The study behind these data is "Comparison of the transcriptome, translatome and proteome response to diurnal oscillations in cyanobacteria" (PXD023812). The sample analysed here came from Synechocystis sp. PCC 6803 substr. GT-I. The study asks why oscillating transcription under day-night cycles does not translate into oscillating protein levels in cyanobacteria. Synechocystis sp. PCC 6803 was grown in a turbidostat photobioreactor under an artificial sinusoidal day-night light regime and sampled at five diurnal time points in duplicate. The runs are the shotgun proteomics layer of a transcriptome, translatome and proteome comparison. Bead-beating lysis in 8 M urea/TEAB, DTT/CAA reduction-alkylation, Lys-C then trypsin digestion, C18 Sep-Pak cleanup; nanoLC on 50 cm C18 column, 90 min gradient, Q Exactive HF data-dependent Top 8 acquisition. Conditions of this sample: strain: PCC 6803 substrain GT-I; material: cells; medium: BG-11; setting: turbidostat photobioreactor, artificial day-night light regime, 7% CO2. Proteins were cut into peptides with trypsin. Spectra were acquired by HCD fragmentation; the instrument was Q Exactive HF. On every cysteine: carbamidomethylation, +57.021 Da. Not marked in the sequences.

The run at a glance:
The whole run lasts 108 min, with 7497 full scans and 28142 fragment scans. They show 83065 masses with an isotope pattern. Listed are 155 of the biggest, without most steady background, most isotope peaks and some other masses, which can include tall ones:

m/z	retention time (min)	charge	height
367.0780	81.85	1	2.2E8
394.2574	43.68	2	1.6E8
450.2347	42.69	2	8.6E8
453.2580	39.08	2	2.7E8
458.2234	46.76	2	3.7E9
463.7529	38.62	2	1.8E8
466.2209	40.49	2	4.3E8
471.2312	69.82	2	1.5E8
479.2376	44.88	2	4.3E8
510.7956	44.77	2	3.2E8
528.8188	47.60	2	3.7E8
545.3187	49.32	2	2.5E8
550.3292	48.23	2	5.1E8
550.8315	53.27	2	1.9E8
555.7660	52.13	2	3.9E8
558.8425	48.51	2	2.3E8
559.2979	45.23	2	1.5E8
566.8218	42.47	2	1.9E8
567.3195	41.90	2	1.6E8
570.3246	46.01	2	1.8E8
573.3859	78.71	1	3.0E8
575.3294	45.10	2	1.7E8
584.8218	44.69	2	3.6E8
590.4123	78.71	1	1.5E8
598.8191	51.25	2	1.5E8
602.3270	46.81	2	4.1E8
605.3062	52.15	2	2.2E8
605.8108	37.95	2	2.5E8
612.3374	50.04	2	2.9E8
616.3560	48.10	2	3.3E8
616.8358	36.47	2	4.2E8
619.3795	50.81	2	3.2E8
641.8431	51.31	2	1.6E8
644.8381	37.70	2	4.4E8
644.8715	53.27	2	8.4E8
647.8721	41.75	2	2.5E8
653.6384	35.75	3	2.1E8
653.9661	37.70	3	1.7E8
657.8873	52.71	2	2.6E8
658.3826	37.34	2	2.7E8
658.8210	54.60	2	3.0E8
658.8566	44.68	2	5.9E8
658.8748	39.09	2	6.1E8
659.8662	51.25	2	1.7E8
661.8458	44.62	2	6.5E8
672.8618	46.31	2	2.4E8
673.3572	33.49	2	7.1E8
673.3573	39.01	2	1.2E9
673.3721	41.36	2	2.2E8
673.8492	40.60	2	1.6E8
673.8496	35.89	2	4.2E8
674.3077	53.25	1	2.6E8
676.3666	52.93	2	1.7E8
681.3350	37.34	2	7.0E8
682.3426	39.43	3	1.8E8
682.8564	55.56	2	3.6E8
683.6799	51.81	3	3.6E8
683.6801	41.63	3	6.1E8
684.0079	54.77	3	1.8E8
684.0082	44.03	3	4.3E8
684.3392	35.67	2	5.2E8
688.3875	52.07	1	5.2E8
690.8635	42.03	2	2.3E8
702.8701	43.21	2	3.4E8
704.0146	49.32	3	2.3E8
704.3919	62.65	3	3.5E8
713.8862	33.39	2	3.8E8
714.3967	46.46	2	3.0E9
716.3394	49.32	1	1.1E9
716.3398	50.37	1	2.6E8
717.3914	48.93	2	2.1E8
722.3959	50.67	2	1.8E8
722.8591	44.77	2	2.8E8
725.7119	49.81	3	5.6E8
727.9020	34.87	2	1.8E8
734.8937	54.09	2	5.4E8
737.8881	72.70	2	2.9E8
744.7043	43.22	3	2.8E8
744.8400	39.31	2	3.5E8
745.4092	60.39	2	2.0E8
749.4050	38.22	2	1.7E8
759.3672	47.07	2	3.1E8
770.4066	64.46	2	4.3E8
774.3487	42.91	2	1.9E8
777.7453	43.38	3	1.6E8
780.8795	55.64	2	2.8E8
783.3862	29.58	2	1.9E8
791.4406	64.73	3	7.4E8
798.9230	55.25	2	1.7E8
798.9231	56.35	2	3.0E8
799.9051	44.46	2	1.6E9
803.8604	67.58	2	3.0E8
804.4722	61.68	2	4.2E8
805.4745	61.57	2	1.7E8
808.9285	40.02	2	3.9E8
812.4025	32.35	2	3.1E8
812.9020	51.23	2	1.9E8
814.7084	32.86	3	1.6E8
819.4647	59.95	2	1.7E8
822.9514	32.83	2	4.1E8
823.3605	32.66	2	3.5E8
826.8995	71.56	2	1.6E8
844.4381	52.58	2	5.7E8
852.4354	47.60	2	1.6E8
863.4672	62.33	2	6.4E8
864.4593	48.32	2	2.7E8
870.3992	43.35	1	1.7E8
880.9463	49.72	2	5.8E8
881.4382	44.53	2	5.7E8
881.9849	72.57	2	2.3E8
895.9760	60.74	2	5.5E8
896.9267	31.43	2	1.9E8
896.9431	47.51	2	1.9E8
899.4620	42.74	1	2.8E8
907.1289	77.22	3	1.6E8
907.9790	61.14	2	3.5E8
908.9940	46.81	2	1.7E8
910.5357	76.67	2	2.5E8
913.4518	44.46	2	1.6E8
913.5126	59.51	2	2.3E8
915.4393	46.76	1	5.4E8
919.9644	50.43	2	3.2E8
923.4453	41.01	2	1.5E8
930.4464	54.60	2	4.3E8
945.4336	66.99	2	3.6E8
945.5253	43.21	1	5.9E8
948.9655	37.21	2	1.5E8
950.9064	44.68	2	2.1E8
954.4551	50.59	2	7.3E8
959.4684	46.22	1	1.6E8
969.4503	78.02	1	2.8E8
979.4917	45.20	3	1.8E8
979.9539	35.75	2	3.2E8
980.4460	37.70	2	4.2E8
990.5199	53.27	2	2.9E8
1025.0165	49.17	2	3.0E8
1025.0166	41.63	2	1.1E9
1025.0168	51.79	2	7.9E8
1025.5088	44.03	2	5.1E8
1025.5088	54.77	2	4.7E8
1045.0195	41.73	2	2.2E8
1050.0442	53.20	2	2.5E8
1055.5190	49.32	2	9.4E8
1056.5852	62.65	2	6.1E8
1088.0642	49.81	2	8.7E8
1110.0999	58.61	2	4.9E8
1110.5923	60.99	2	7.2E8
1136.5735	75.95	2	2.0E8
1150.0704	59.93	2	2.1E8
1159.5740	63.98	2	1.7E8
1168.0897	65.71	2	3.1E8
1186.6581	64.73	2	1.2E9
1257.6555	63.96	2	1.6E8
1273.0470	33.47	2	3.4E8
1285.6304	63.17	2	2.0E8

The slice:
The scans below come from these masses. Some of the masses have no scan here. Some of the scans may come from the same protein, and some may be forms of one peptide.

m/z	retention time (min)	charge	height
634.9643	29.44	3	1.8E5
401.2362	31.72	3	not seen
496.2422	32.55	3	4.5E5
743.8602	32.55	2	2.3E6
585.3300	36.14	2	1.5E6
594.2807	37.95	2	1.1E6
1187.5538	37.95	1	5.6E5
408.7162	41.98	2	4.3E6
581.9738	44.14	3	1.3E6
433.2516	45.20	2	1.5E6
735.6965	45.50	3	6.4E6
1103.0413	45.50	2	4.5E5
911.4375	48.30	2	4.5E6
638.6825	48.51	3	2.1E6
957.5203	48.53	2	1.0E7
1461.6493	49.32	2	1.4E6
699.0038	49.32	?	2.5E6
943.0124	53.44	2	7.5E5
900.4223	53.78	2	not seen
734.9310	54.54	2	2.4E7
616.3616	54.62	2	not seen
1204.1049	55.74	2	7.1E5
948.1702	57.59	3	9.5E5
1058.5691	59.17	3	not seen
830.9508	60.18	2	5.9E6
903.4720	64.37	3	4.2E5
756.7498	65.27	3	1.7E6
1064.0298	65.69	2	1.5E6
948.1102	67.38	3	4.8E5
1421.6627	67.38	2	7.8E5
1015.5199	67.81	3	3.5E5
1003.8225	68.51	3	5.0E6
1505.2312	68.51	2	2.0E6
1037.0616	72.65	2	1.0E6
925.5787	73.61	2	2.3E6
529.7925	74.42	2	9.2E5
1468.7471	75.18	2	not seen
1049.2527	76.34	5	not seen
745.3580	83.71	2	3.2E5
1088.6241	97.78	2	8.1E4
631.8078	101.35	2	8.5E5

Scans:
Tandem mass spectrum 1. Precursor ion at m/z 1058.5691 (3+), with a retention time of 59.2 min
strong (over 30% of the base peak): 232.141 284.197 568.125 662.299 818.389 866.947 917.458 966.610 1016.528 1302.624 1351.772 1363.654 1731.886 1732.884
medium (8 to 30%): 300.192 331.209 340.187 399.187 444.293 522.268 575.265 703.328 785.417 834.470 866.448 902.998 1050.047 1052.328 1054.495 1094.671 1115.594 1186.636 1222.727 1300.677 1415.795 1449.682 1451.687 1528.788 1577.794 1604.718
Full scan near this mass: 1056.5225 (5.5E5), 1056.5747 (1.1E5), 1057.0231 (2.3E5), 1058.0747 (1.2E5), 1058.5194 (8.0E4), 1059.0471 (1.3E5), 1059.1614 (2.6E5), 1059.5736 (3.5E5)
Ion assignments:
y2: 232.141
y3: 331.209
y4: 444.293
y9: 966.610
y10: 1094.671
y11: 1222.727
y12: 1351.772
y16^2: 902.998
b7: 785.417
y22-NH3^2: 1186.636
b15-NH3: 1577.794
Possible peptides:
1) SQTLQNILAQGQSPQEVEQQPVNVLLVGR | fairly high, 90%
Protein: Slr1428 protein (slr1428, P74536)
Likely co-fragmented peptide: LPEFTDLNAVVVGVSPDSEK [z=2] - b3 340.187, y5 575.265, y6 662.299, b6 703.328, y8 818.389, y9 917.458, y10 1016.528, y11 1115.594, y13 1300.677, y15 1528.788

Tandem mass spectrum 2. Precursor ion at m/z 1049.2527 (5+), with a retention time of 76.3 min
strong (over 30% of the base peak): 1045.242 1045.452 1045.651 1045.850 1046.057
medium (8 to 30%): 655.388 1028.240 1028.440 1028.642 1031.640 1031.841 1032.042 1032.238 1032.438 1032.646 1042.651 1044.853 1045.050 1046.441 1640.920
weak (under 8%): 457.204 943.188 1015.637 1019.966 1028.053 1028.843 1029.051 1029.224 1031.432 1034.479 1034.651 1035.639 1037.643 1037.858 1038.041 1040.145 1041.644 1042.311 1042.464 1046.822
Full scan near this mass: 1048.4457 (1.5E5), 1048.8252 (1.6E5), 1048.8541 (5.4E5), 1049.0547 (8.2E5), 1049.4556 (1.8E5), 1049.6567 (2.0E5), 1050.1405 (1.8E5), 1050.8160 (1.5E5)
Ion assignments: no assignments
Possible peptides: unknown

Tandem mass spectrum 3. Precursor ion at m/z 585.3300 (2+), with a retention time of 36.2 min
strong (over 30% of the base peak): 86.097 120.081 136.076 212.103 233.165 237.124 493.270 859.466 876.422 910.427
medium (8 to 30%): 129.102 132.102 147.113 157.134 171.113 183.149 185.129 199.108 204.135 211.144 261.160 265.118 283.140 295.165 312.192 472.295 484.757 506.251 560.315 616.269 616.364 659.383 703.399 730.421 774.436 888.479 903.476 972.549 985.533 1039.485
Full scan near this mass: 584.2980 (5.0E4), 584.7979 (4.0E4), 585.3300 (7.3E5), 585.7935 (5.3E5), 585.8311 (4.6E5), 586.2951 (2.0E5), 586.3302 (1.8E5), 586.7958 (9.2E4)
Ion assignments:
y1: 147.113
y5: 616.364
y6: 703.399
y7: 774.436
y8: 888.479
y9: 985.533
y9^2: 493.270
b2: 185.129
y1-H2O: 129.102
y9-NH3^2: 484.757
a2: 157.134
internal PNA: 283.140
immonium L/I: 86.097
Possible peptides:
1) ALPNASLENIK | high, 99%
Protein: Slr2000 protein (slr2000, P73831)

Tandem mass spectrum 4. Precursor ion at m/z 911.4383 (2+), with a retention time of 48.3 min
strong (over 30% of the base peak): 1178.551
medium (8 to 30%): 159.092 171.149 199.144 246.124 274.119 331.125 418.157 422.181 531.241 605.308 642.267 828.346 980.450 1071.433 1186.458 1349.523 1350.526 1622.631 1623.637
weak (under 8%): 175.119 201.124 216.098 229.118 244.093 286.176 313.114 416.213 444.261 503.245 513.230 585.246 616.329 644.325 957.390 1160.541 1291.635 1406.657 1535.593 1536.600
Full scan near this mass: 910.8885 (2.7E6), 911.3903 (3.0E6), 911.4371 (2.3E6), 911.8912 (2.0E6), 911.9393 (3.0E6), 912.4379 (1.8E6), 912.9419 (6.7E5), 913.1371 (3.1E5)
Ion assignments:
y1: 175.119
y5: 605.308
y8: 980.450
y10: 1178.551
y11: 1291.635
y12: 1406.657
b2: 201.124
b4: 416.213
b5: 531.241
b6: 644.325
y10-H2O: 1160.541
b5-H2O: 513.230
a5: 503.245
a6: 616.329
internal SQ: 216.098
internal DI: 229.118
internal QD: 244.093
internal SQD-H2O: 313.114
internal SQD: 331.125
internal SSQD: 418.157
Possible peptides:
1) LSSQDIPTPYN[Deamidated]GMLER | fairly high, 90%
Protein: Pyruvate dehydrogenase E1 beta subunit (pdhB, P73405)

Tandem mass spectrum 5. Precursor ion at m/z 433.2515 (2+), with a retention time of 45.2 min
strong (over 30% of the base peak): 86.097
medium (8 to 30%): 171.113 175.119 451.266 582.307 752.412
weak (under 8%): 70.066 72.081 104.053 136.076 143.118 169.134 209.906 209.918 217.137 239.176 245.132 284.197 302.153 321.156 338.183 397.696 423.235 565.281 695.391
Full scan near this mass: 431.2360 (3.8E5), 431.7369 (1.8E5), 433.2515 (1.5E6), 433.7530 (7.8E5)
Ion assignments:
y1: 175.119
y2: 338.183
y3: 451.266
y4: 582.307
y5: 695.391
y6: 752.412
b2: 171.113
b3: 284.197
y2-NH3: 321.156
y4-NH3: 565.281
a2: 143.118
internal LM-CO: 217.137
internal LM: 245.132
internal GLM: 302.153
immonium L/I: 86.097
immonium M: 104.053
immonium Y: 136.076
Possible peptides:
1) LGLMLYR | high, 99%
Protein: Sll0602 protein (sll0602, Q55726)

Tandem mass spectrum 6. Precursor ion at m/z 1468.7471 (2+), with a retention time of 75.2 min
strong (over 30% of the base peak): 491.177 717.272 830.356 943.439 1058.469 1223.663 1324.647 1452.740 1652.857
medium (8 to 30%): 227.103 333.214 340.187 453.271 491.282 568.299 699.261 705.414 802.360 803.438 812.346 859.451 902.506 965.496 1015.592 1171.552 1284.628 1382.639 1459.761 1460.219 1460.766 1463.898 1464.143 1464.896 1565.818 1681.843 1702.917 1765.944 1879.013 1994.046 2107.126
Ion assignments:
y3: 333.214
y5: 491.282
y7: 705.414
y9: 965.496
y12: 1324.647
y13: 1452.740
y14: 1565.818
y15: 1652.857
y16: 1765.944
y17: 1879.013
y18: 1994.046
y19: 2107.126
y22^2: 1223.663
b4: 491.177
b6: 717.272
b7: 830.356
b8: 943.439
b9: 1058.469
b10: 1171.552
b11: 1284.628
b6-H2O: 699.261
b7-H2O: 812.346
a7: 802.360
prec-NH3^2: 1460.219
internal PE: 227.103
internal PEI: 340.187
internal PEII: 453.271
internal PEIID: 568.299
Possible peptides:
1) [Delta:H(2)C(2)]-EGYDPEIIDLISLKPFDMETISASVK | fairly high, 90%
Protein: Pyruvate dehydrogenase E1 beta subunit (pdhB, P73405)

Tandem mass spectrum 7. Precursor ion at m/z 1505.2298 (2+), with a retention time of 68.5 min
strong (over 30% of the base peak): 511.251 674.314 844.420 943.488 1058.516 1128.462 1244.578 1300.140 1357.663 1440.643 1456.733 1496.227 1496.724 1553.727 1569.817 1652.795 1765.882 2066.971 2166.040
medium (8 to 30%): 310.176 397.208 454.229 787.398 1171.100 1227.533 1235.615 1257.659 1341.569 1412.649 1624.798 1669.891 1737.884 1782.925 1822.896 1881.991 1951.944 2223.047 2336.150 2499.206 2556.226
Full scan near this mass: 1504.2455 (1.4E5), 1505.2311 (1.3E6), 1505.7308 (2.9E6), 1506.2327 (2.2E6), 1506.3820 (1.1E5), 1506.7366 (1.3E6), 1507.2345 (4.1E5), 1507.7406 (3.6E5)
Ion assignments:
y2: 310.176
y3: 397.208
y4: 454.229
y5: 511.251
y6: 674.314
y7: 787.398
y8: 844.420
y9: 943.488
y10: 1058.516
y12: 1244.578
y13: 1357.663
y14: 1456.733
y15: 1569.817
y17: 1782.925
y18: 1881.991
y22^2: 1171.100
y23^2: 1235.615
y24^2: 1300.140
b10: 1128.462
b11: 1227.533
b12: 1341.569
b13: 1440.643
b14: 1553.727
b15: 1652.795
b16: 1765.882
b17: 1822.896
b18: 1951.944
b19: 2066.971
b20: 2166.040
b21: 2223.047
b22: 2336.150
b23: 2499.206
b24: 2556.226
a13: 1412.649
a15: 1624.798
a16: 1737.884
prec-H2O^2: 1496.227
prec-NH3^2: 1496.724
Possible peptides:
1) [Gln->pyro-Glu]-QALDEEMGRDVNVLVLGEDVGLYGGSYK | high, 99%
Protein: Pyruvate dehydrogenase E1 beta subunit (pdhB, P73405)

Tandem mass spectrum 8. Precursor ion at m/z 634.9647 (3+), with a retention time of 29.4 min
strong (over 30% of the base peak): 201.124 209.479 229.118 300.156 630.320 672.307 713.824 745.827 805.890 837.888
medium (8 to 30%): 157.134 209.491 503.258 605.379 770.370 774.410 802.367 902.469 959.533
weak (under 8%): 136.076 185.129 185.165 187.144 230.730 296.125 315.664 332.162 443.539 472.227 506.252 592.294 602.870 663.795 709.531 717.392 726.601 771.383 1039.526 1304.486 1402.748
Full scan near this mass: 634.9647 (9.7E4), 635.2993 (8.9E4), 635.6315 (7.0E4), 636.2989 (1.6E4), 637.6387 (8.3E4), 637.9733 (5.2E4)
Ion assignments:
y4: 503.258
y6: 717.392
y7: 774.410
y8: 902.469
y9: 1039.526
y11^2: 592.294
y12^2: 672.307
y13^2: 745.827
y14^2: 802.367
y15^2: 837.888
b2: 229.118
b3: 300.156
y12-NH3^2: 663.795
y13-CH4SO^2: 713.824
y14-CH4SO^2: 770.370
y15-CH4SO^2: 805.890
a2: 201.124
internal LA-CO: 157.134
internal LA: 185.129
internal AIM[Oxidation]: 332.162
Possible peptides:
1) DLAIM[Oxidation]CGSHQGTIEQAR | high, 99%
Protein: Sll0585 protein (sll0585, Q55865)

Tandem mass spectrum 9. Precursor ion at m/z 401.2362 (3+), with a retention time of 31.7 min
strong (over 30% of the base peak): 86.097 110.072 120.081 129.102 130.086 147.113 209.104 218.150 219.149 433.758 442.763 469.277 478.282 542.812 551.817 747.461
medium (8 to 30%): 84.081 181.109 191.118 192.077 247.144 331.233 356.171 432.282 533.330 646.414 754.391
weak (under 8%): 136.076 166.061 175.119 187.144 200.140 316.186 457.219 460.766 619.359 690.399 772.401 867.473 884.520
Ion assignments:
y1: 147.113
y2: 218.150
y3: 331.233
y4: 432.282
y5: 533.330
y6: 646.414
y7: 747.461
y8: 884.520
y8^2: 442.763
y9^2: 478.282
y10^2: 551.817
b2: 247.144
y1-H2O: 129.102
y1-NH3: 130.086
y2-H2O: 200.140
y8-H2O^2: 433.758
y9-H2O^2: 469.277
y10-H2O^2: 542.812
a2: 219.149
internal AH-CO: 181.109
internal AH: 209.104
internal TLT: 316.186
internal FAH: 356.171
internal FAHT: 457.219
immonium K-NH3: 84.081
immonium L/I: 86.097
immonium H: 110.072
immonium F: 120.081
Possible peptides:
1) VFAHTLTTLAK | high, 99%
Protein: 1-deoxy-D-xylulose-5-phosphate synthase (dxs, P73067)

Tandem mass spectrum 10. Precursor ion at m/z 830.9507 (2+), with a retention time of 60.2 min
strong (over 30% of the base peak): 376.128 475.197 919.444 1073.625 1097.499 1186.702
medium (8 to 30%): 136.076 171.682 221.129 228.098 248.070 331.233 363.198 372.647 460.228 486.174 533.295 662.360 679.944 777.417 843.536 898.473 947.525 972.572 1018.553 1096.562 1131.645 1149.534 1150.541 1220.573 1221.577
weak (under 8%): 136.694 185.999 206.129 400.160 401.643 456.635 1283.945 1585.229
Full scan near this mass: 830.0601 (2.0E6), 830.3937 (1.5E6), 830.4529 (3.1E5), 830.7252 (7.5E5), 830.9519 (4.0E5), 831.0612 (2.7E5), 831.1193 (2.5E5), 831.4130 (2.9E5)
Ion assignments:
y3: 331.233
y8: 843.536
y9: 972.572
y10: 1073.625
y11: 1186.702
b2: 248.070
b3: 376.128
b4: 475.197
Possible peptides:
1) SCQVLTEVIQTALAK | high, 99%
Protein: Gamma-glutamyl phosphate reductase 1 (proA1, P54902)
Likely co-fragmented peptide: GSTLNFGDYALQATEPCWITSR [z=3] - y3 363.198, y5 662.360, y7 919.444, y9 1149.534, y10 1220.573

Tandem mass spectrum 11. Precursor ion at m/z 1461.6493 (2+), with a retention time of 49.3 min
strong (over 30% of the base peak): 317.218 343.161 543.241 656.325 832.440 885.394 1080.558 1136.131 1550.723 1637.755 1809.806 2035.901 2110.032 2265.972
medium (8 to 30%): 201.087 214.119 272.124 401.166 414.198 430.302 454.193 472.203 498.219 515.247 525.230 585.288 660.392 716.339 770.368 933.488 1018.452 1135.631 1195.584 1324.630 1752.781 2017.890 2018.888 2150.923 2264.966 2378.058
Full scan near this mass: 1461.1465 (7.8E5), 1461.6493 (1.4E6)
Ion assignments:
y3: 317.218
y4: 430.302
y6: 660.392
y8: 832.440
y9: 933.488
y10: 1080.558
y11: 1195.584
y12: 1324.630
y14: 1550.723
y15: 1637.755
y16: 1752.781
y17: 1809.806
y19: 2035.901
y19^2: 1018.452
y20: 2150.923
y21: 2264.966
y22: 2378.058
b3: 214.119
b4: 343.161
b5: 414.198
b6: 543.241
b7: 656.325
b8: 770.368
b9: 885.394
y19-H2O: 2017.890
y19-NH3: 2018.888
b6-H2O: 525.230
a6: 515.247
internal AE: 201.087
internal AAE: 272.124
internal AEAE: 401.166
internal EIND: 472.203
y21 M+1: 2265.972
Possible peptides:
1) AAAEAEINDPEGDSPEEDFTGDTELGLK with an M+2 precursor | high, 99%
Protein: Sll0602 protein (sll0602, Q55726)

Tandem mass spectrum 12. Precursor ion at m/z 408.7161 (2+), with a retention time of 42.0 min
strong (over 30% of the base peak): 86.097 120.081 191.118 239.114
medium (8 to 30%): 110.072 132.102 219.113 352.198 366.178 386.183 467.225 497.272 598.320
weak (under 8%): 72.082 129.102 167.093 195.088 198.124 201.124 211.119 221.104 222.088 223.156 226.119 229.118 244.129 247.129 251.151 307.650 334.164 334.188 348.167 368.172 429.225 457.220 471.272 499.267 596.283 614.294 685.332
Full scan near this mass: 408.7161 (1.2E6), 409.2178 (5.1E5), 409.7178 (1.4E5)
Ion assignments:
y1: 132.102
y2: 247.129
y4: 497.272
y5: 598.320
b2: 219.113
b4: 457.220
b6: 685.332
y2-H2O: 229.118
b6-H2O^2: 334.164
a2: 191.118
a4: 429.225
internal TH-CO: 211.119
internal TH-H2O: 221.104
internal HL-CO: 223.156
internal TH: 239.114
internal HL: 251.151
internal THL-H2O: 334.188
internal THL: 352.198
internal HLD: 366.178
internal FTH-H2O: 368.172
internal FTH: 386.183
internal THLD: 467.225
internal FTHL: 499.267
immonium L/I: 86.097
immonium H: 110.072
immonium F: 120.081
Possible peptides:
1) AFTHLDL | high, 99%
Protein: Gamma-glutamyl phosphate reductase 1 (proA1, P54902)

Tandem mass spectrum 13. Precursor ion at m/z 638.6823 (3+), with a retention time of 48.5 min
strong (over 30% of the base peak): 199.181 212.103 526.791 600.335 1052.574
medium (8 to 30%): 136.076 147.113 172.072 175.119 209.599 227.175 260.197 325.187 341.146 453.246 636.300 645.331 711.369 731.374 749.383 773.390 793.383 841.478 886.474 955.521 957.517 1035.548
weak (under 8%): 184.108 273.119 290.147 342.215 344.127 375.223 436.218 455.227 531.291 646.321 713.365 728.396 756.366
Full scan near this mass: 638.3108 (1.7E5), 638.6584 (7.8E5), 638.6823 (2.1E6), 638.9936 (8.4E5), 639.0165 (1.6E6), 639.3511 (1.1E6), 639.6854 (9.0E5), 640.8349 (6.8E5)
Ion assignments:
y1: 147.113
y2: 260.197
y3: 375.223
y5: 600.335
y6: 728.396
y7: 841.478
y8: 955.521
y9: 1052.574
y9^2: 526.791
b2: 227.175
b7: 749.383
y6-NH3: 711.369
y9-NH3: 1035.548
b7-H2O: 731.374
a2: 199.181
prec^2: 957.517
internal PN-CO: 184.108
internal PN: 212.103
internal SQG: 273.119
internal IPN: 325.187
internal PQD: 341.146
internal PNLQ: 453.246
immonium Y: 136.076
Possible peptides:
1) LIYSSQGIPNLQPQDLK | high, 99%
Protein: Activator of photopigment and puc expression (slr1694, P74295)

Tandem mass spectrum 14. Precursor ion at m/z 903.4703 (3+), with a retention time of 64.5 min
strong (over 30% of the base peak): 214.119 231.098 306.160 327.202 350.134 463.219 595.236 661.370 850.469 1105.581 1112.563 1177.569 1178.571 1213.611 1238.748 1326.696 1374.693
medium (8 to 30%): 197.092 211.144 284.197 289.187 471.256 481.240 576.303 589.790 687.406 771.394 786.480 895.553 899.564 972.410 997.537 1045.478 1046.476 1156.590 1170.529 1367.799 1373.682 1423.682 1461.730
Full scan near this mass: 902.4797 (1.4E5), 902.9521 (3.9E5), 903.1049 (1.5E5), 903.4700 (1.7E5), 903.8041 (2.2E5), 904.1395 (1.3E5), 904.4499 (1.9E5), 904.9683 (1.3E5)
Ion assignments:
y7: 786.480
y8: 899.564
y11: 1238.748
y12: 1367.799
y19^2: 1105.581
b6-H2O: 481.240
Possible peptides:
1) GN[Deamidated]GIGVPLMEEGWEPLEIGKAEILR | low, 60%
2) none of these | low, 40%
Protein: 1-deoxy-D-xylulose-5-phosphate synthase (dxs, P73067), if the peptide is right

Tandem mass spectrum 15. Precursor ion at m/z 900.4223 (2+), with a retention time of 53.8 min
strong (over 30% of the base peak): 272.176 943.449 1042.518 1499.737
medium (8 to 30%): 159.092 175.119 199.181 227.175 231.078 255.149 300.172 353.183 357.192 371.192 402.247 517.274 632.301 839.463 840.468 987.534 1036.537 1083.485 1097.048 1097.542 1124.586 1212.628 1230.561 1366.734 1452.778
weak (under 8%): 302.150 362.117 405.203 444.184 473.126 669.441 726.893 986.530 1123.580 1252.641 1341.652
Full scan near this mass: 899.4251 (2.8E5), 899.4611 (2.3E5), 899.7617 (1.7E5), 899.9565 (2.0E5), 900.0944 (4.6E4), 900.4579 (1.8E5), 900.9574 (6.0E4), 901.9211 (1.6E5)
Ion assignments:
y5: 444.184
y10: 1083.485
y11: 1230.561
b3: 371.192
b9: 1042.518
b3-H2O: 353.183
immonium W: 159.092
Possible peptides:
1) ELQAQFPLDWQGGSSH | fairly high, 90%
Protein: Slr0589 protein (slr0589, P74727)

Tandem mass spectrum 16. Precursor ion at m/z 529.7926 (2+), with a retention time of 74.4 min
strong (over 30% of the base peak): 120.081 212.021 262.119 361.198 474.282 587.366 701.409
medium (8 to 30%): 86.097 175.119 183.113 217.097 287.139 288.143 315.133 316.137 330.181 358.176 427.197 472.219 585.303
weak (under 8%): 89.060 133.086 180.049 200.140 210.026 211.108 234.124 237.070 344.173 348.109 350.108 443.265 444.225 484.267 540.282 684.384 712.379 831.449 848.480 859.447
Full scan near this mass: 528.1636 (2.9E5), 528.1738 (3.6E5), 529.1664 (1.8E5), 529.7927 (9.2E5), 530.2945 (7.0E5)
Ion assignments:
y1: 175.119
y2: 361.198
y3: 474.282
y4: 587.366
y5: 701.409
y6: 848.480
b2: 211.108
b3: 358.176
b4: 472.219
b5: 585.303
y2-NH3: 344.173
y5-NH3: 684.384
y6-NH3: 831.449
a2: 183.113
a3: 330.181
a4: 444.225
internal FN-CO: 234.124
internal FN: 262.119
immonium L/I: 86.097
immonium F: 120.081
Possible peptides:
1) [Gln->pyro-Glu]-QVFNILWR | high, 99%
Protein: Sll0585 protein (sll0585, Q55865)

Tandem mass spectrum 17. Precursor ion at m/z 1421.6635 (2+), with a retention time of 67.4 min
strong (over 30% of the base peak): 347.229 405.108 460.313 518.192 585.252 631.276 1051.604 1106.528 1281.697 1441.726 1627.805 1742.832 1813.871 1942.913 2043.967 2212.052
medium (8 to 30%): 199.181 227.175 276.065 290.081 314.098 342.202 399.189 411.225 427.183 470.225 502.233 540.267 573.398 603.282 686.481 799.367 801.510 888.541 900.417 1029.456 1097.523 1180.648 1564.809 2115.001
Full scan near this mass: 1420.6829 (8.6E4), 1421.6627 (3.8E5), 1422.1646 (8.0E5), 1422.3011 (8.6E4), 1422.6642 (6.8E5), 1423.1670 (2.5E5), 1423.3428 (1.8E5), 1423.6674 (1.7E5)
Ion assignments:
y3: 347.229
y4: 460.313
y5: 573.398
y6: 686.481
y7: 801.510
y8: 888.541
y9: 1051.604
y10: 1180.648
y11: 1281.697
y12: 1441.726
y13: 1627.805
y14: 1742.832
y15: 1813.871
y16: 1942.913
y17: 2043.967
y18: 2115.001
y19: 2212.052
y19^2: 1106.528
b2: 227.175
b3: 342.202
b4: 502.233
b5: 631.276
b7: 799.367
b8: 900.417
b9: 1029.456
y19-H2O^2: 1097.523
a2: 199.181
a5: 603.282
internal DC: 276.065
internal CE: 290.081
internal EPAT: 399.189
internal DCE: 405.108
internal PATEA: 470.225
internal IDCE: 518.192
internal PATEAD: 585.252
Possible peptides:
1) LIDCEPATEADWCTEYSDLILSIK | high, 99%
Protein: Gamma-glutamyl phosphate reductase 1 (proA1, P54902)

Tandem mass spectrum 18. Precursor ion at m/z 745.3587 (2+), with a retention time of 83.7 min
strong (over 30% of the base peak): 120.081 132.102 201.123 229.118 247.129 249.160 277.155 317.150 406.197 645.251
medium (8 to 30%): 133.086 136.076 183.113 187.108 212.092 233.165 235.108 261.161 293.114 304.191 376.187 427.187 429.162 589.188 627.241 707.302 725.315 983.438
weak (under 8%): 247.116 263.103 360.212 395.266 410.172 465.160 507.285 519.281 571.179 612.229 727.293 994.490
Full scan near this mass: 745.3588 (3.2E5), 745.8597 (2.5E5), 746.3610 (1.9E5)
Ion assignments:
y1: 132.102
y2: 247.129
y3: 360.212
y4: 507.285
b2: 277.155
b3: 406.197
b4: 519.281
b8: 983.438
y2-H2O: 229.118
a2: 249.160
internal LS-H2O: 183.113
internal LS: 201.123
internal FL-CO: 233.165
internal N[Deamidated]F-CO: 235.108
internal FL: 261.161
internal N[Deamidated]F: 263.103
internal YE: 293.114
internal FLD: 376.187
internal N[Deamidated]FF: 410.172
internal SDN[Deamidated]F: 465.160
immonium F: 120.081
immonium Y: 136.076
Possible peptides:
1) IYELSDN[Deamidated]FFLDL | fairly high, 90%
Protein: Activator of photopigment and puc expression (slr1694, P74295)

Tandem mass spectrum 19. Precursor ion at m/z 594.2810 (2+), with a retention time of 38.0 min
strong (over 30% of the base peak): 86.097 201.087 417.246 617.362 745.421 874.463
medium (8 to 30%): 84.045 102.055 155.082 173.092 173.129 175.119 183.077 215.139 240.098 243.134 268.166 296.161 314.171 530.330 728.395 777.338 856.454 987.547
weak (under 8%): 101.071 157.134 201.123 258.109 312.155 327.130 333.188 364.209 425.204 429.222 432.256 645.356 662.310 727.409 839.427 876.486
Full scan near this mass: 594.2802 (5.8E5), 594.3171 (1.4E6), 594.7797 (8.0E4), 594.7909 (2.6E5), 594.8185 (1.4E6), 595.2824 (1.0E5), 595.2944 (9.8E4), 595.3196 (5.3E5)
Ion assignments:
y1: 175.119
y3: 333.188
y4: 432.256
y6: 662.310
y7: 777.338
b3: 312.155
a1: 84.045
immonium Q: 101.071
Possible peptides:
1) [Gln->pyro-Glu]-QVTVDDDVASR | fairly high, 90%
Protein: Sll0602 protein (sll0602, Q55726)
Likely co-fragmented peptide: EAIEQSILER [z=2] - b2 201.087, b3 314.171, y3 417.246, y4 530.330, y5 617.362, y6 745.421, y7 874.463, y8 987.547

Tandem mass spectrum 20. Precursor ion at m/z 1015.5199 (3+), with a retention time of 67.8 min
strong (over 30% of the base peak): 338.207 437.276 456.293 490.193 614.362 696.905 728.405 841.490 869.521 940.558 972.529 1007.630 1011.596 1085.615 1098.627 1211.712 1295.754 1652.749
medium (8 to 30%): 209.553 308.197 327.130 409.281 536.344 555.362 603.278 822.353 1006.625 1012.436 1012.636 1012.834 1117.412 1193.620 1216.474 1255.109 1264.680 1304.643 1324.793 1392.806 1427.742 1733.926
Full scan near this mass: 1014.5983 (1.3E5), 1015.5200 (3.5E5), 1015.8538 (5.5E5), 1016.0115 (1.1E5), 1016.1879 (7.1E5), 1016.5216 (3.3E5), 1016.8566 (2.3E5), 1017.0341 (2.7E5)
Ion assignments:
y5: 614.362
y6: 728.405
y7: 841.490
y8: 972.529
y9: 1085.615
y11: 1295.754
y12: 1392.806
y12^2: 696.905
y15: 1733.926
y21^2: 1255.109
y22^2: 1304.643
b3: 338.207
b4: 437.276
b5: 536.344
b14: 1652.749
a4: 409.281
internal PPL: 308.197
Possible peptides:
1) [Gln->pyro-Glu]-QLLVVDCEQDKPDEPPLIMINPQITR | fairly high, 90%
Protein: Peptide deformylase (def, P73441)

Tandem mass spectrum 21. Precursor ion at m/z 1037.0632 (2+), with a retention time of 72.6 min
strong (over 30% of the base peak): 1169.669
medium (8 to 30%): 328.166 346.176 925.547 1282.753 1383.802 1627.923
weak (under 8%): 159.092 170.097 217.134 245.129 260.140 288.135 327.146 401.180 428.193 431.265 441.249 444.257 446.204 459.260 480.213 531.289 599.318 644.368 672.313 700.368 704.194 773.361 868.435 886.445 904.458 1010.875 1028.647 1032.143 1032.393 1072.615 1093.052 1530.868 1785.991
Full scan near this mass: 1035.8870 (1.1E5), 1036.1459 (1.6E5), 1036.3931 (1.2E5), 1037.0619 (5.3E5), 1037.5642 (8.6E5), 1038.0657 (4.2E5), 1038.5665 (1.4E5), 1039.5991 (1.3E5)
Ion assignments:
y4: 444.257
y5: 531.289
y6: 644.368
y9: 925.547
y10: 1072.615
y11: 1169.669
y12: 1282.753
y13: 1383.802
y14: 1530.868
y15: 1627.923
y17: 1785.991
b2: 288.135
b4: 446.204
b8: 904.458
b3-H2O: 327.146
b4-H2O: 428.193
b6-H2O: 672.313
b7-H2O: 773.361
b8-H2O: 886.445
a2: 260.140
internal PF-CO: 217.134
internal PF: 245.129
internal TPF-H2O: 328.166
internal TPF: 346.176
internal PFTI: 459.260
immonium W: 159.092
Possible peptides:
1) WTGTPFTIPFPALLSPTAR | high, 99%
Protein: Sll1913 protein (sll1913, P73250)

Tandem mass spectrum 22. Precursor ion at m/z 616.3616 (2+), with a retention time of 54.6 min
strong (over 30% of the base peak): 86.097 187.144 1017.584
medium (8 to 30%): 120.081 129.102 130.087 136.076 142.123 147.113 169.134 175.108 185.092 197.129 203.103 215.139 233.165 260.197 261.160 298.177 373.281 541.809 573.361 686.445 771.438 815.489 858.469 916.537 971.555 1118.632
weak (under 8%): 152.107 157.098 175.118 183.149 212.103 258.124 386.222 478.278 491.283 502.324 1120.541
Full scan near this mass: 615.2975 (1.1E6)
Ion assignments:
y1: 147.113
y2: 260.197
y3: 373.281
y4: 502.324
y5: 573.361
y6: 686.445
y7: 815.489
y8: 916.537
y9: 1017.584
y10: 1118.632
b2: 215.139
y1-H2O: 129.102
y1-NH3: 130.087
b2-H2O: 197.129
b3-H2O: 298.177
a2: 187.144
internal TT-CO: 175.108
internal TT-H2O: 185.092
internal TT: 203.103
immonium L/I: 86.097
Possible peptides:
1) LTTTELAELLK | high, 99%
Protein: Uncharacterized protein (slr7054, Q6ZEE4)

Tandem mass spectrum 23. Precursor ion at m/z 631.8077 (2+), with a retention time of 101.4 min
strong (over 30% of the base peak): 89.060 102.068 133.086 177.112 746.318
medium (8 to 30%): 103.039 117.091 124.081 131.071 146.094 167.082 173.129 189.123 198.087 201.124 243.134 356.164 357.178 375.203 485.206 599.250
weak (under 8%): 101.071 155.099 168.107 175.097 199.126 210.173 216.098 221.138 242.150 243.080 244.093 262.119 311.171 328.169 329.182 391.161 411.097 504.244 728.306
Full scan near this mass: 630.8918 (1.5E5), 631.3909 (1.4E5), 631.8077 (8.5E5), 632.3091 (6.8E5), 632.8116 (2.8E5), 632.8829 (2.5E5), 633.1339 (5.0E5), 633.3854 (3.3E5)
Ion assignments:
y2: 189.123
b2: 243.080
b3: 356.164
b4: 485.206
b5: 599.250
b6: 746.318
b6-H2O: 728.306
a3: 328.169
internal LQS-H2O: 311.171
internal LQS: 329.182
internal LEN: 357.178
internal NFL: 375.203
internal ENF: 391.161
internal LENF: 504.244
immonium Q: 101.071
Possible peptides:
1) [Gln->pyro-Glu]-QMLENFLQSLG | high, 99%
Protein: Anthranilate synthase component II (trpG, Q55144)

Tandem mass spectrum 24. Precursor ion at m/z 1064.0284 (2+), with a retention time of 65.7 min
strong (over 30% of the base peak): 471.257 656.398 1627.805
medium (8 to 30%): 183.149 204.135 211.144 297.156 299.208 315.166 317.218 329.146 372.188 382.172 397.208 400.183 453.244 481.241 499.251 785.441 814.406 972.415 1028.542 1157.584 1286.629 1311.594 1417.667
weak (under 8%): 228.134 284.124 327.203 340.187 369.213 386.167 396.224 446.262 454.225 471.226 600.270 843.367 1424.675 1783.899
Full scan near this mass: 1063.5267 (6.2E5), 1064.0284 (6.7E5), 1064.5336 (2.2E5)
Ion assignments:
y2: 204.135
y3: 317.218
y4: 446.262
y6: 656.398
y7: 785.441
y9: 1028.542
y10: 1157.584
y11: 1286.629
y12: 1417.667
y14: 1627.805
y14^2: 814.406
y16: 1783.899
b5: 400.183
b6: 499.251
y3-H2O: 299.208
b5-H2O: 382.172
b6-H2O: 481.241
a5: 372.188
a6: 471.257
internal PL-CO: 183.149
internal PL: 211.144
internal GIG: 228.134
internal GIGV: 327.203
internal EPL: 340.187
internal PLME: 471.226
internal PLMEE: 600.270
Possible peptides:
1) GN[Deamidated]GIGVPLMEEGWEPLEIGK with an M+1 precursor | fairly high, 90%
Protein: 1-deoxy-D-xylulose-5-phosphate synthase (dxs, P73067)

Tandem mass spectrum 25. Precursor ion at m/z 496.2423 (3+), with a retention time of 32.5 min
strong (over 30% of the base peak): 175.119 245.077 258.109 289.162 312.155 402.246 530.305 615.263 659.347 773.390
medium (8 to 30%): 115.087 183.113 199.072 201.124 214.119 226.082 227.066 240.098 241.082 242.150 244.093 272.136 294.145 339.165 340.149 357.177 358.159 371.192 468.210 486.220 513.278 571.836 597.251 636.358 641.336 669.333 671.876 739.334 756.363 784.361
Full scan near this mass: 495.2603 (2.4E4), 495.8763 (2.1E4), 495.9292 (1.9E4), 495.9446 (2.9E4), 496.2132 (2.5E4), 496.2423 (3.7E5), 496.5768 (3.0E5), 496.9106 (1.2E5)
Ion assignments:
y1: 175.119
y2: 289.162
y3: 402.246
y4: 530.305
y5: 659.347
y6: 773.390
b2: 245.077
b3: 358.159
b4: 486.220
b5: 615.263
y2-NH3: 272.136
y4-NH3: 513.278
y5-H2O: 641.336
y6-NH3: 756.363
b2-H2O: 227.066
b3-H2O: 340.149
b4-H2O: 468.210
b5-H2O: 597.251
internal VN: 214.119
internal NE-H2O: 226.082
internal QE-H2O: 240.098
internal IQ: 242.150
internal NE: 244.093
internal QE: 258.109
internal DIQ: 357.177
internal IQE: 371.192
Possible peptides:
1) EDIQEVNEQLNR | high, 99%
Protein: Sll0602 protein (sll0602, Q55726)

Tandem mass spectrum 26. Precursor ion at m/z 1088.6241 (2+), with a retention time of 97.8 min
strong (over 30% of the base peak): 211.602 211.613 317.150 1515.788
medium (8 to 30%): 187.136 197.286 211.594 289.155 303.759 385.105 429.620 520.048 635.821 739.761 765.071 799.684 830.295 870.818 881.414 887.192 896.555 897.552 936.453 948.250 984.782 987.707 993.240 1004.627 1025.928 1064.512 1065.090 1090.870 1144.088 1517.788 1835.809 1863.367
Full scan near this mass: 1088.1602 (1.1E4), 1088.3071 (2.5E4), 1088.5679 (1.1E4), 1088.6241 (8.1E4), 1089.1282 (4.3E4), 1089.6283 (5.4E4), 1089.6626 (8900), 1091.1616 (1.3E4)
Ion assignments: no assignments
Possible peptides: no peptide assigned

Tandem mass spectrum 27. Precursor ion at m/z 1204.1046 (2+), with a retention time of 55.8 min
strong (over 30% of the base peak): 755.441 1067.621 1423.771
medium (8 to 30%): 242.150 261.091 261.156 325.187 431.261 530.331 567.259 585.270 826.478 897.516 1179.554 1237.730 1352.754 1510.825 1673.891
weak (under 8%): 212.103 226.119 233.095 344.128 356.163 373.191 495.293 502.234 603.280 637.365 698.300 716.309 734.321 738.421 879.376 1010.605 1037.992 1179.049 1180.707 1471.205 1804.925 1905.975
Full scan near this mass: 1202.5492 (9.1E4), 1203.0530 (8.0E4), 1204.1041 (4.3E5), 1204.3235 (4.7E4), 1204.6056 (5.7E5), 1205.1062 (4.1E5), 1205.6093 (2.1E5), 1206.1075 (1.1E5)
Ion assignments:
y2: 261.156
y4: 431.261
y5: 530.331
y7: 755.441
y8: 826.478
y9: 897.516
y10: 1010.605
y11: 1067.621
y12: 1180.707
y13: 1237.730
y14: 1352.754
y16: 1510.825
y17: 1673.891
y18: 1804.925
y19: 1905.975
b2: 261.091
b4: 502.234
b5: 603.280
b6: 734.321
y7-NH3: 738.421
b3-H2O: 356.163
b5-H2O: 585.270
b6-H2O: 716.309
b7-H2O: 879.376
a2: 233.095
internal PQ: 226.119
internal LQ: 242.150
internal PQV: 325.187
internal MLQ: 373.191
internal PQVGI: 495.293
Possible peptides:
1) EMLQTMYSAN[Deamidated]GIGLAAPQVGINK | high, 99%
Protein: Peptide deformylase (def, P73441)

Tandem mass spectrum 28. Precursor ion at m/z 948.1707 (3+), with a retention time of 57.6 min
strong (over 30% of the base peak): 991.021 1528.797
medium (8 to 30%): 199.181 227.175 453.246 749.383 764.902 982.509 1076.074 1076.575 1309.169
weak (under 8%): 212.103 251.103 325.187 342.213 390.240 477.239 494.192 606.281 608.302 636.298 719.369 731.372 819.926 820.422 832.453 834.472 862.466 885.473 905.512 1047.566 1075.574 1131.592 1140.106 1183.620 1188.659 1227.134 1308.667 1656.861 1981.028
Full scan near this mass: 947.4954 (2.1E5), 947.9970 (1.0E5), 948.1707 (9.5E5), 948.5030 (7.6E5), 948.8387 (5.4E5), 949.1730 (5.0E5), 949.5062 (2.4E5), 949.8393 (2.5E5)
Against scan 13, the neutral mass is about 928.47 Da heavier. Recurring here: that scan's b2 and b7. Moved by the same mass: scan 13's y1 to 1075.574 (y9 here), y2 to 1188.659 (y10 here), y5 to 1528.797 (y13 here), y6 to 1656.861 (y14 here), y9 to 1981.028 (y17 here).
Ion assignments:
y4: 477.239
y5: 606.281
y6: 719.369
y7: 832.453
y9: 1075.574
y10: 1188.659
y13: 1528.797
y13^2: 764.902
y14: 1656.861
y15^2: 885.473
y17: 1981.028
y17^2: 991.021
y18^2: 1047.566
y19^2: 1076.074
y20^2: 1140.106
y23^2: 1308.667
b2: 227.175
b3: 390.240
b7: 749.383
b8: 862.466
y14-H2O^2: 819.926
y14-NH3^2: 820.422
y17-NH3^2: 982.509
y20-NH3^2: 1131.592
b7-H2O: 731.372
a2: 199.181
a8: 834.472
internal PN: 212.103
internal YS: 251.103
internal IPN: 325.187
internal PNLQ: 453.246
y19^2 M+1: 1076.575
y23^2 M+1: 1309.169
Possible peptides:
1) LIYSSQGIPNLQPQDLKDILESSQR | high, 99%
Protein: Activator of photopigment and puc expression (slr1694, P74295)

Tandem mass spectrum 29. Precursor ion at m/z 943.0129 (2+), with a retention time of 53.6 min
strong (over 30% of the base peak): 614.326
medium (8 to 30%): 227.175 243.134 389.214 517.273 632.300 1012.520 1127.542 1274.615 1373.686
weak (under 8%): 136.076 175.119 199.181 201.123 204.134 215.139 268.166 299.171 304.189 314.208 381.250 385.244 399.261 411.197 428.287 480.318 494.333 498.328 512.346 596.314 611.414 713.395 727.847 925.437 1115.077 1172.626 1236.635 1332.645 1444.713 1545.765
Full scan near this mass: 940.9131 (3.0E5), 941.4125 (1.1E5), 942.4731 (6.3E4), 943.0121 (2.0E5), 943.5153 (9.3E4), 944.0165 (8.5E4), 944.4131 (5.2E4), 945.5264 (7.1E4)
Ion assignments:
y2: 204.134
y4: 389.214
y5: 517.273
y6: 614.326
y7: 713.395
y10: 1012.520
y11: 1127.542
y12: 1274.615
y13: 1373.686
y14: 1444.713
y15: 1545.765
b2: 227.175
b5: 512.346
b6: 611.414
b11: 1172.626
b5-H2O: 494.333
a2: 199.181
internal LT: 215.139
internal LTAV: 385.244
internal LLTA: 399.261
internal PQGQ: 411.197
Possible peptides:
1) LLLTAVFDGNQVPQGQGK | high, 99%
Protein: Sll0443 protein (sll0443, P74685)

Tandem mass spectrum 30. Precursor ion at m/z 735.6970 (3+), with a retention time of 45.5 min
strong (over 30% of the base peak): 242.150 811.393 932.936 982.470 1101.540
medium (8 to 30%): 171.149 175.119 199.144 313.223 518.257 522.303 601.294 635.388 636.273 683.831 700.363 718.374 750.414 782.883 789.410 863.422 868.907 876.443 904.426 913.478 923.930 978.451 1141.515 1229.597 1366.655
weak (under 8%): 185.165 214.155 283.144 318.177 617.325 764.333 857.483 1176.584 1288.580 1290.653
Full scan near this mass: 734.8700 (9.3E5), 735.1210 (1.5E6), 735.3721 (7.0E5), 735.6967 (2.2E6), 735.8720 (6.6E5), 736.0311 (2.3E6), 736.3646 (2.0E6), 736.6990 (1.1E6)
Ion assignments:
y1: 175.119
y4: 522.303
y5: 635.388
y6: 750.414
y7: 913.478
y9: 1101.540
y10: 1229.597
y11: 1366.655
y11^2: 683.831
y13^2: 782.883
y14^2: 811.393
y15^2: 868.907
y16^2: 904.426
y17^2: 932.936
y18^2: 982.470
b3: 242.150
y17-H2O^2: 923.930
a3: 214.155
Possible peptides:
1) AGIVGADGPTHQGMYDIAYLR | high, 99%
Protein: 1-deoxy-D-xylulose-5-phosphate synthase (dxs, P73067)
Likely co-fragmented peptide: VVSQADARGEYLSGSQLDALSATVAEGNK [z=4] - b2 199.144, y3 318.177, y5 518.257, y6 617.325, y7 718.374, y8 789.410, y9 876.443

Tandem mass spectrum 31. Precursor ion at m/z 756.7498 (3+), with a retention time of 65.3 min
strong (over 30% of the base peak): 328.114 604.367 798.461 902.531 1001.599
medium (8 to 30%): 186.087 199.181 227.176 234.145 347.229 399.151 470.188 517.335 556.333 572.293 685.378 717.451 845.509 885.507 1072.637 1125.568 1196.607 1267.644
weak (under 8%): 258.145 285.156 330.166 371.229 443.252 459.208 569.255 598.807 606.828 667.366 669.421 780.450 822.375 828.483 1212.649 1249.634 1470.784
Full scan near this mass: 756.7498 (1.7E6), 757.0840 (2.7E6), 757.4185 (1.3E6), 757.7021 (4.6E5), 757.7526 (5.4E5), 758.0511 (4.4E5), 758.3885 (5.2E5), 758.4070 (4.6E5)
Ion assignments:
y2: 234.145
y3: 347.229
y5: 517.335
y6: 604.367
y7: 717.451
y8: 845.509
y9: 902.531
y10: 1001.599
y11: 1072.637
y15: 1470.784
b2: 227.176
b5: 556.333
b6: 669.421
b7: 798.461
b10: 1125.568
b11: 1196.607
b12: 1267.644
y8-NH3: 828.483
y9-NH3: 885.507
y9-NH3^2: 443.252
b7-H2O: 780.450
b12-H2O: 1249.634
a2: 199.181
internal GQ: 186.087
internal ISG: 258.145
internal VGQ: 285.156
internal PDD: 328.114
internal LTD: 330.166
internal ISGL: 371.229
internal PDDA: 399.151
internal TDLE: 459.208
internal PDDAA: 470.188
internal PDDAAV: 569.255
Possible peptides:
1) ILLTDLEPDDAAVGQISGLISK | high, 99%
Protein: Sll0443 protein (sll0443, P74685)

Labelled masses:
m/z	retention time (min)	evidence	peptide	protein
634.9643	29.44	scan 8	DLAIM[Oxidation]CGSHQGTIEQAR	Sll0585 protein (Q55865)
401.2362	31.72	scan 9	VFAHTLTTLAK	dxs
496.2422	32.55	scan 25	EDIQEVNEQLNR	Sll0602 protein (Q55726)
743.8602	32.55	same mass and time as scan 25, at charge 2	EDIQEVNEQLNR	Sll0602 protein (Q55726)
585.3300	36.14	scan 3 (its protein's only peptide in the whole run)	ALPNASLENIK	Slr2000 protein (P73831) (rests on one peptide)
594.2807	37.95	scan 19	[Gln->pyro-Glu]-QVTVDDDVASR	Sll0602 protein (Q55726)
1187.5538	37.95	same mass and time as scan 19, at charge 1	[Gln->pyro-Glu]-QVTVDDDVASR	Sll0602 protein (Q55726)
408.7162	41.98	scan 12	AFTHLDL	proA1
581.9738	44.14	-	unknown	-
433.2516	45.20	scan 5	LGLMLYR	Sll0602 protein (Q55726)
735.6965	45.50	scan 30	AGIVGADGPTHQGMYDIAYLR	dxs
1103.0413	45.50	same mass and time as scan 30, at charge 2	AGIVGADGPTHQGMYDIAYLR	dxs
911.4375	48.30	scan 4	LSSQDIPTPYN[Deamidated]GMLER	pdhB
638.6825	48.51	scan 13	LIYSSQGIPNLQPQDLK	Activator of photopigment and puc expression (P74295)
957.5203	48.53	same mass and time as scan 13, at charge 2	LIYSSQGIPNLQPQDLK	Activator of photopigment and puc expression (P74295)
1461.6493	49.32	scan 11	AAAEAEINDPEGDSPEEDFTGDTELGLK with an M+2 precursor	Sll0602 protein (Q55726)
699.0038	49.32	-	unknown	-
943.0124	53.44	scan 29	LLLTAVFDGNQVPQGQGK	Sll0443 protein (P74685)
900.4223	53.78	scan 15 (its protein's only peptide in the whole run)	ELQAQFPLDWQGGSSH	Slr0589 protein (P74727) (rests on one peptide)
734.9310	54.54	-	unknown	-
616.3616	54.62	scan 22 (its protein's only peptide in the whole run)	LTTTELAELLK	Uncharacterized protein (Q6ZEE4) (rests on one peptide)
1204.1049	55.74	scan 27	EMLQTMYSAN[Deamidated]GIGLAAPQVGINK	def
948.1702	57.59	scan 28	LIYSSQGIPNLQPQDLKDILESSQR	Activator of photopigment and puc expression (P74295)
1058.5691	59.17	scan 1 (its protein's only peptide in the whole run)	SQTLQNILAQGQSPQEVEQQPVNVLLVGR	Slr1428 protein (P74536) (rests on one peptide)
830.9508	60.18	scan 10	SCQVLTEVIQTALAK	proA1
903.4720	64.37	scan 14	GN[Deamidated]GIGVPLMEEGWEPLEIGKAEILR (uncertain)	dxs, if the peptide is right
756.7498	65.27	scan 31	ILLTDLEPDDAAVGQISGLISK	Sll0443 protein (P74685)
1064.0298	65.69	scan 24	GN[Deamidated]GIGVPLMEEGWEPLEIGK with an M+1 precursor	dxs
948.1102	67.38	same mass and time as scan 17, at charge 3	LIDCEPATEADWCTEYSDLILSIK	proA1
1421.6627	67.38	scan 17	LIDCEPATEADWCTEYSDLILSIK	proA1
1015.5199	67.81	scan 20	[Gln->pyro-Glu]-QLLVVDCEQDKPDEPPLIMINPQITR	def
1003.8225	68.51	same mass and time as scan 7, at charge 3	[Gln->pyro-Glu]-QALDEEMGRDVNVLVLGEDVGLYGGSYK	pdhB
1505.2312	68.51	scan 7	[Gln->pyro-Glu]-QALDEEMGRDVNVLVLGEDVGLYGGSYK	pdhB
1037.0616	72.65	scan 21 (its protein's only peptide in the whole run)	WTGTPFTIPFPALLSPTAR	Sll1913 protein (P73250) (rests on one peptide)
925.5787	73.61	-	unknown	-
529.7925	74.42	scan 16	[Gln->pyro-Glu]-QVFNILWR	Sll0585 protein (Q55865)
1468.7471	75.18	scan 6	[Delta:H(2)C(2)]-EGYDPEIIDLISLKPFDMETISASVK	pdhB
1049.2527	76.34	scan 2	unknown	-
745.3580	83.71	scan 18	IYELSDN[Deamidated]FFLDL	Activator of photopigment and puc expression (P74295)
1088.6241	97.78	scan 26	unknown	-
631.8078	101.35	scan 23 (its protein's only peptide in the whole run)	[Gln->pyro-Glu]-QMLENFLQSLG	trpG (rests on one peptide)

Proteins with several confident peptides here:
- Scans 4, 6 and 7: 3 peptides of Pyruvate dehydrogenase E1 beta subunit (pdhB, P73405). These scans cover residues 12-39, 226-251 and 291-306 of its 324 residues.
- Scans 5, 11, 19 and 25: 4 peptides of Sll0602 protein (sll0602, Q55726). These scans cover residues 346-357, 404-414, 418-424 and 535-562 of its 691 residues.
- Scans 8 and 16: 2 peptides of Sll0585 protein (sll0585, Q55865). These scans cover residues 104-128 of its 342 residues.
- Scans 9, 24 and 30: 3 peptides of 1-deoxy-D-xylulose-5-phosphate synthase (dxs, P73067). These scans cover residues 324-334, 421-441 and 479-498 of its 640 residues. Scan 14 may belong here too.
- Scans 10, 12 and 17: 3 peptides of Gamma-glutamyl phosphate reductase 1 (proA1, P54902). These scans cover residues 159-173, 299-322 and 427-433 of its 433 residues.
- Scans 13, 18 and 28: 3 peptides of Activator of photopigment and puc expression (slr1694, P74295). These scans cover residues 6-30 and 139-150 of its 150 residues.
- Scans 20 and 27: 2 peptides of Peptide deformylase (def, P73441). These scans cover residues 47-95 of its 187 residues.
- Scans 29 and 31: 2 peptides of Sll0443 protein (sll0443, P74685). These scans cover residues 179-200 and 391-408 of its 469 residues.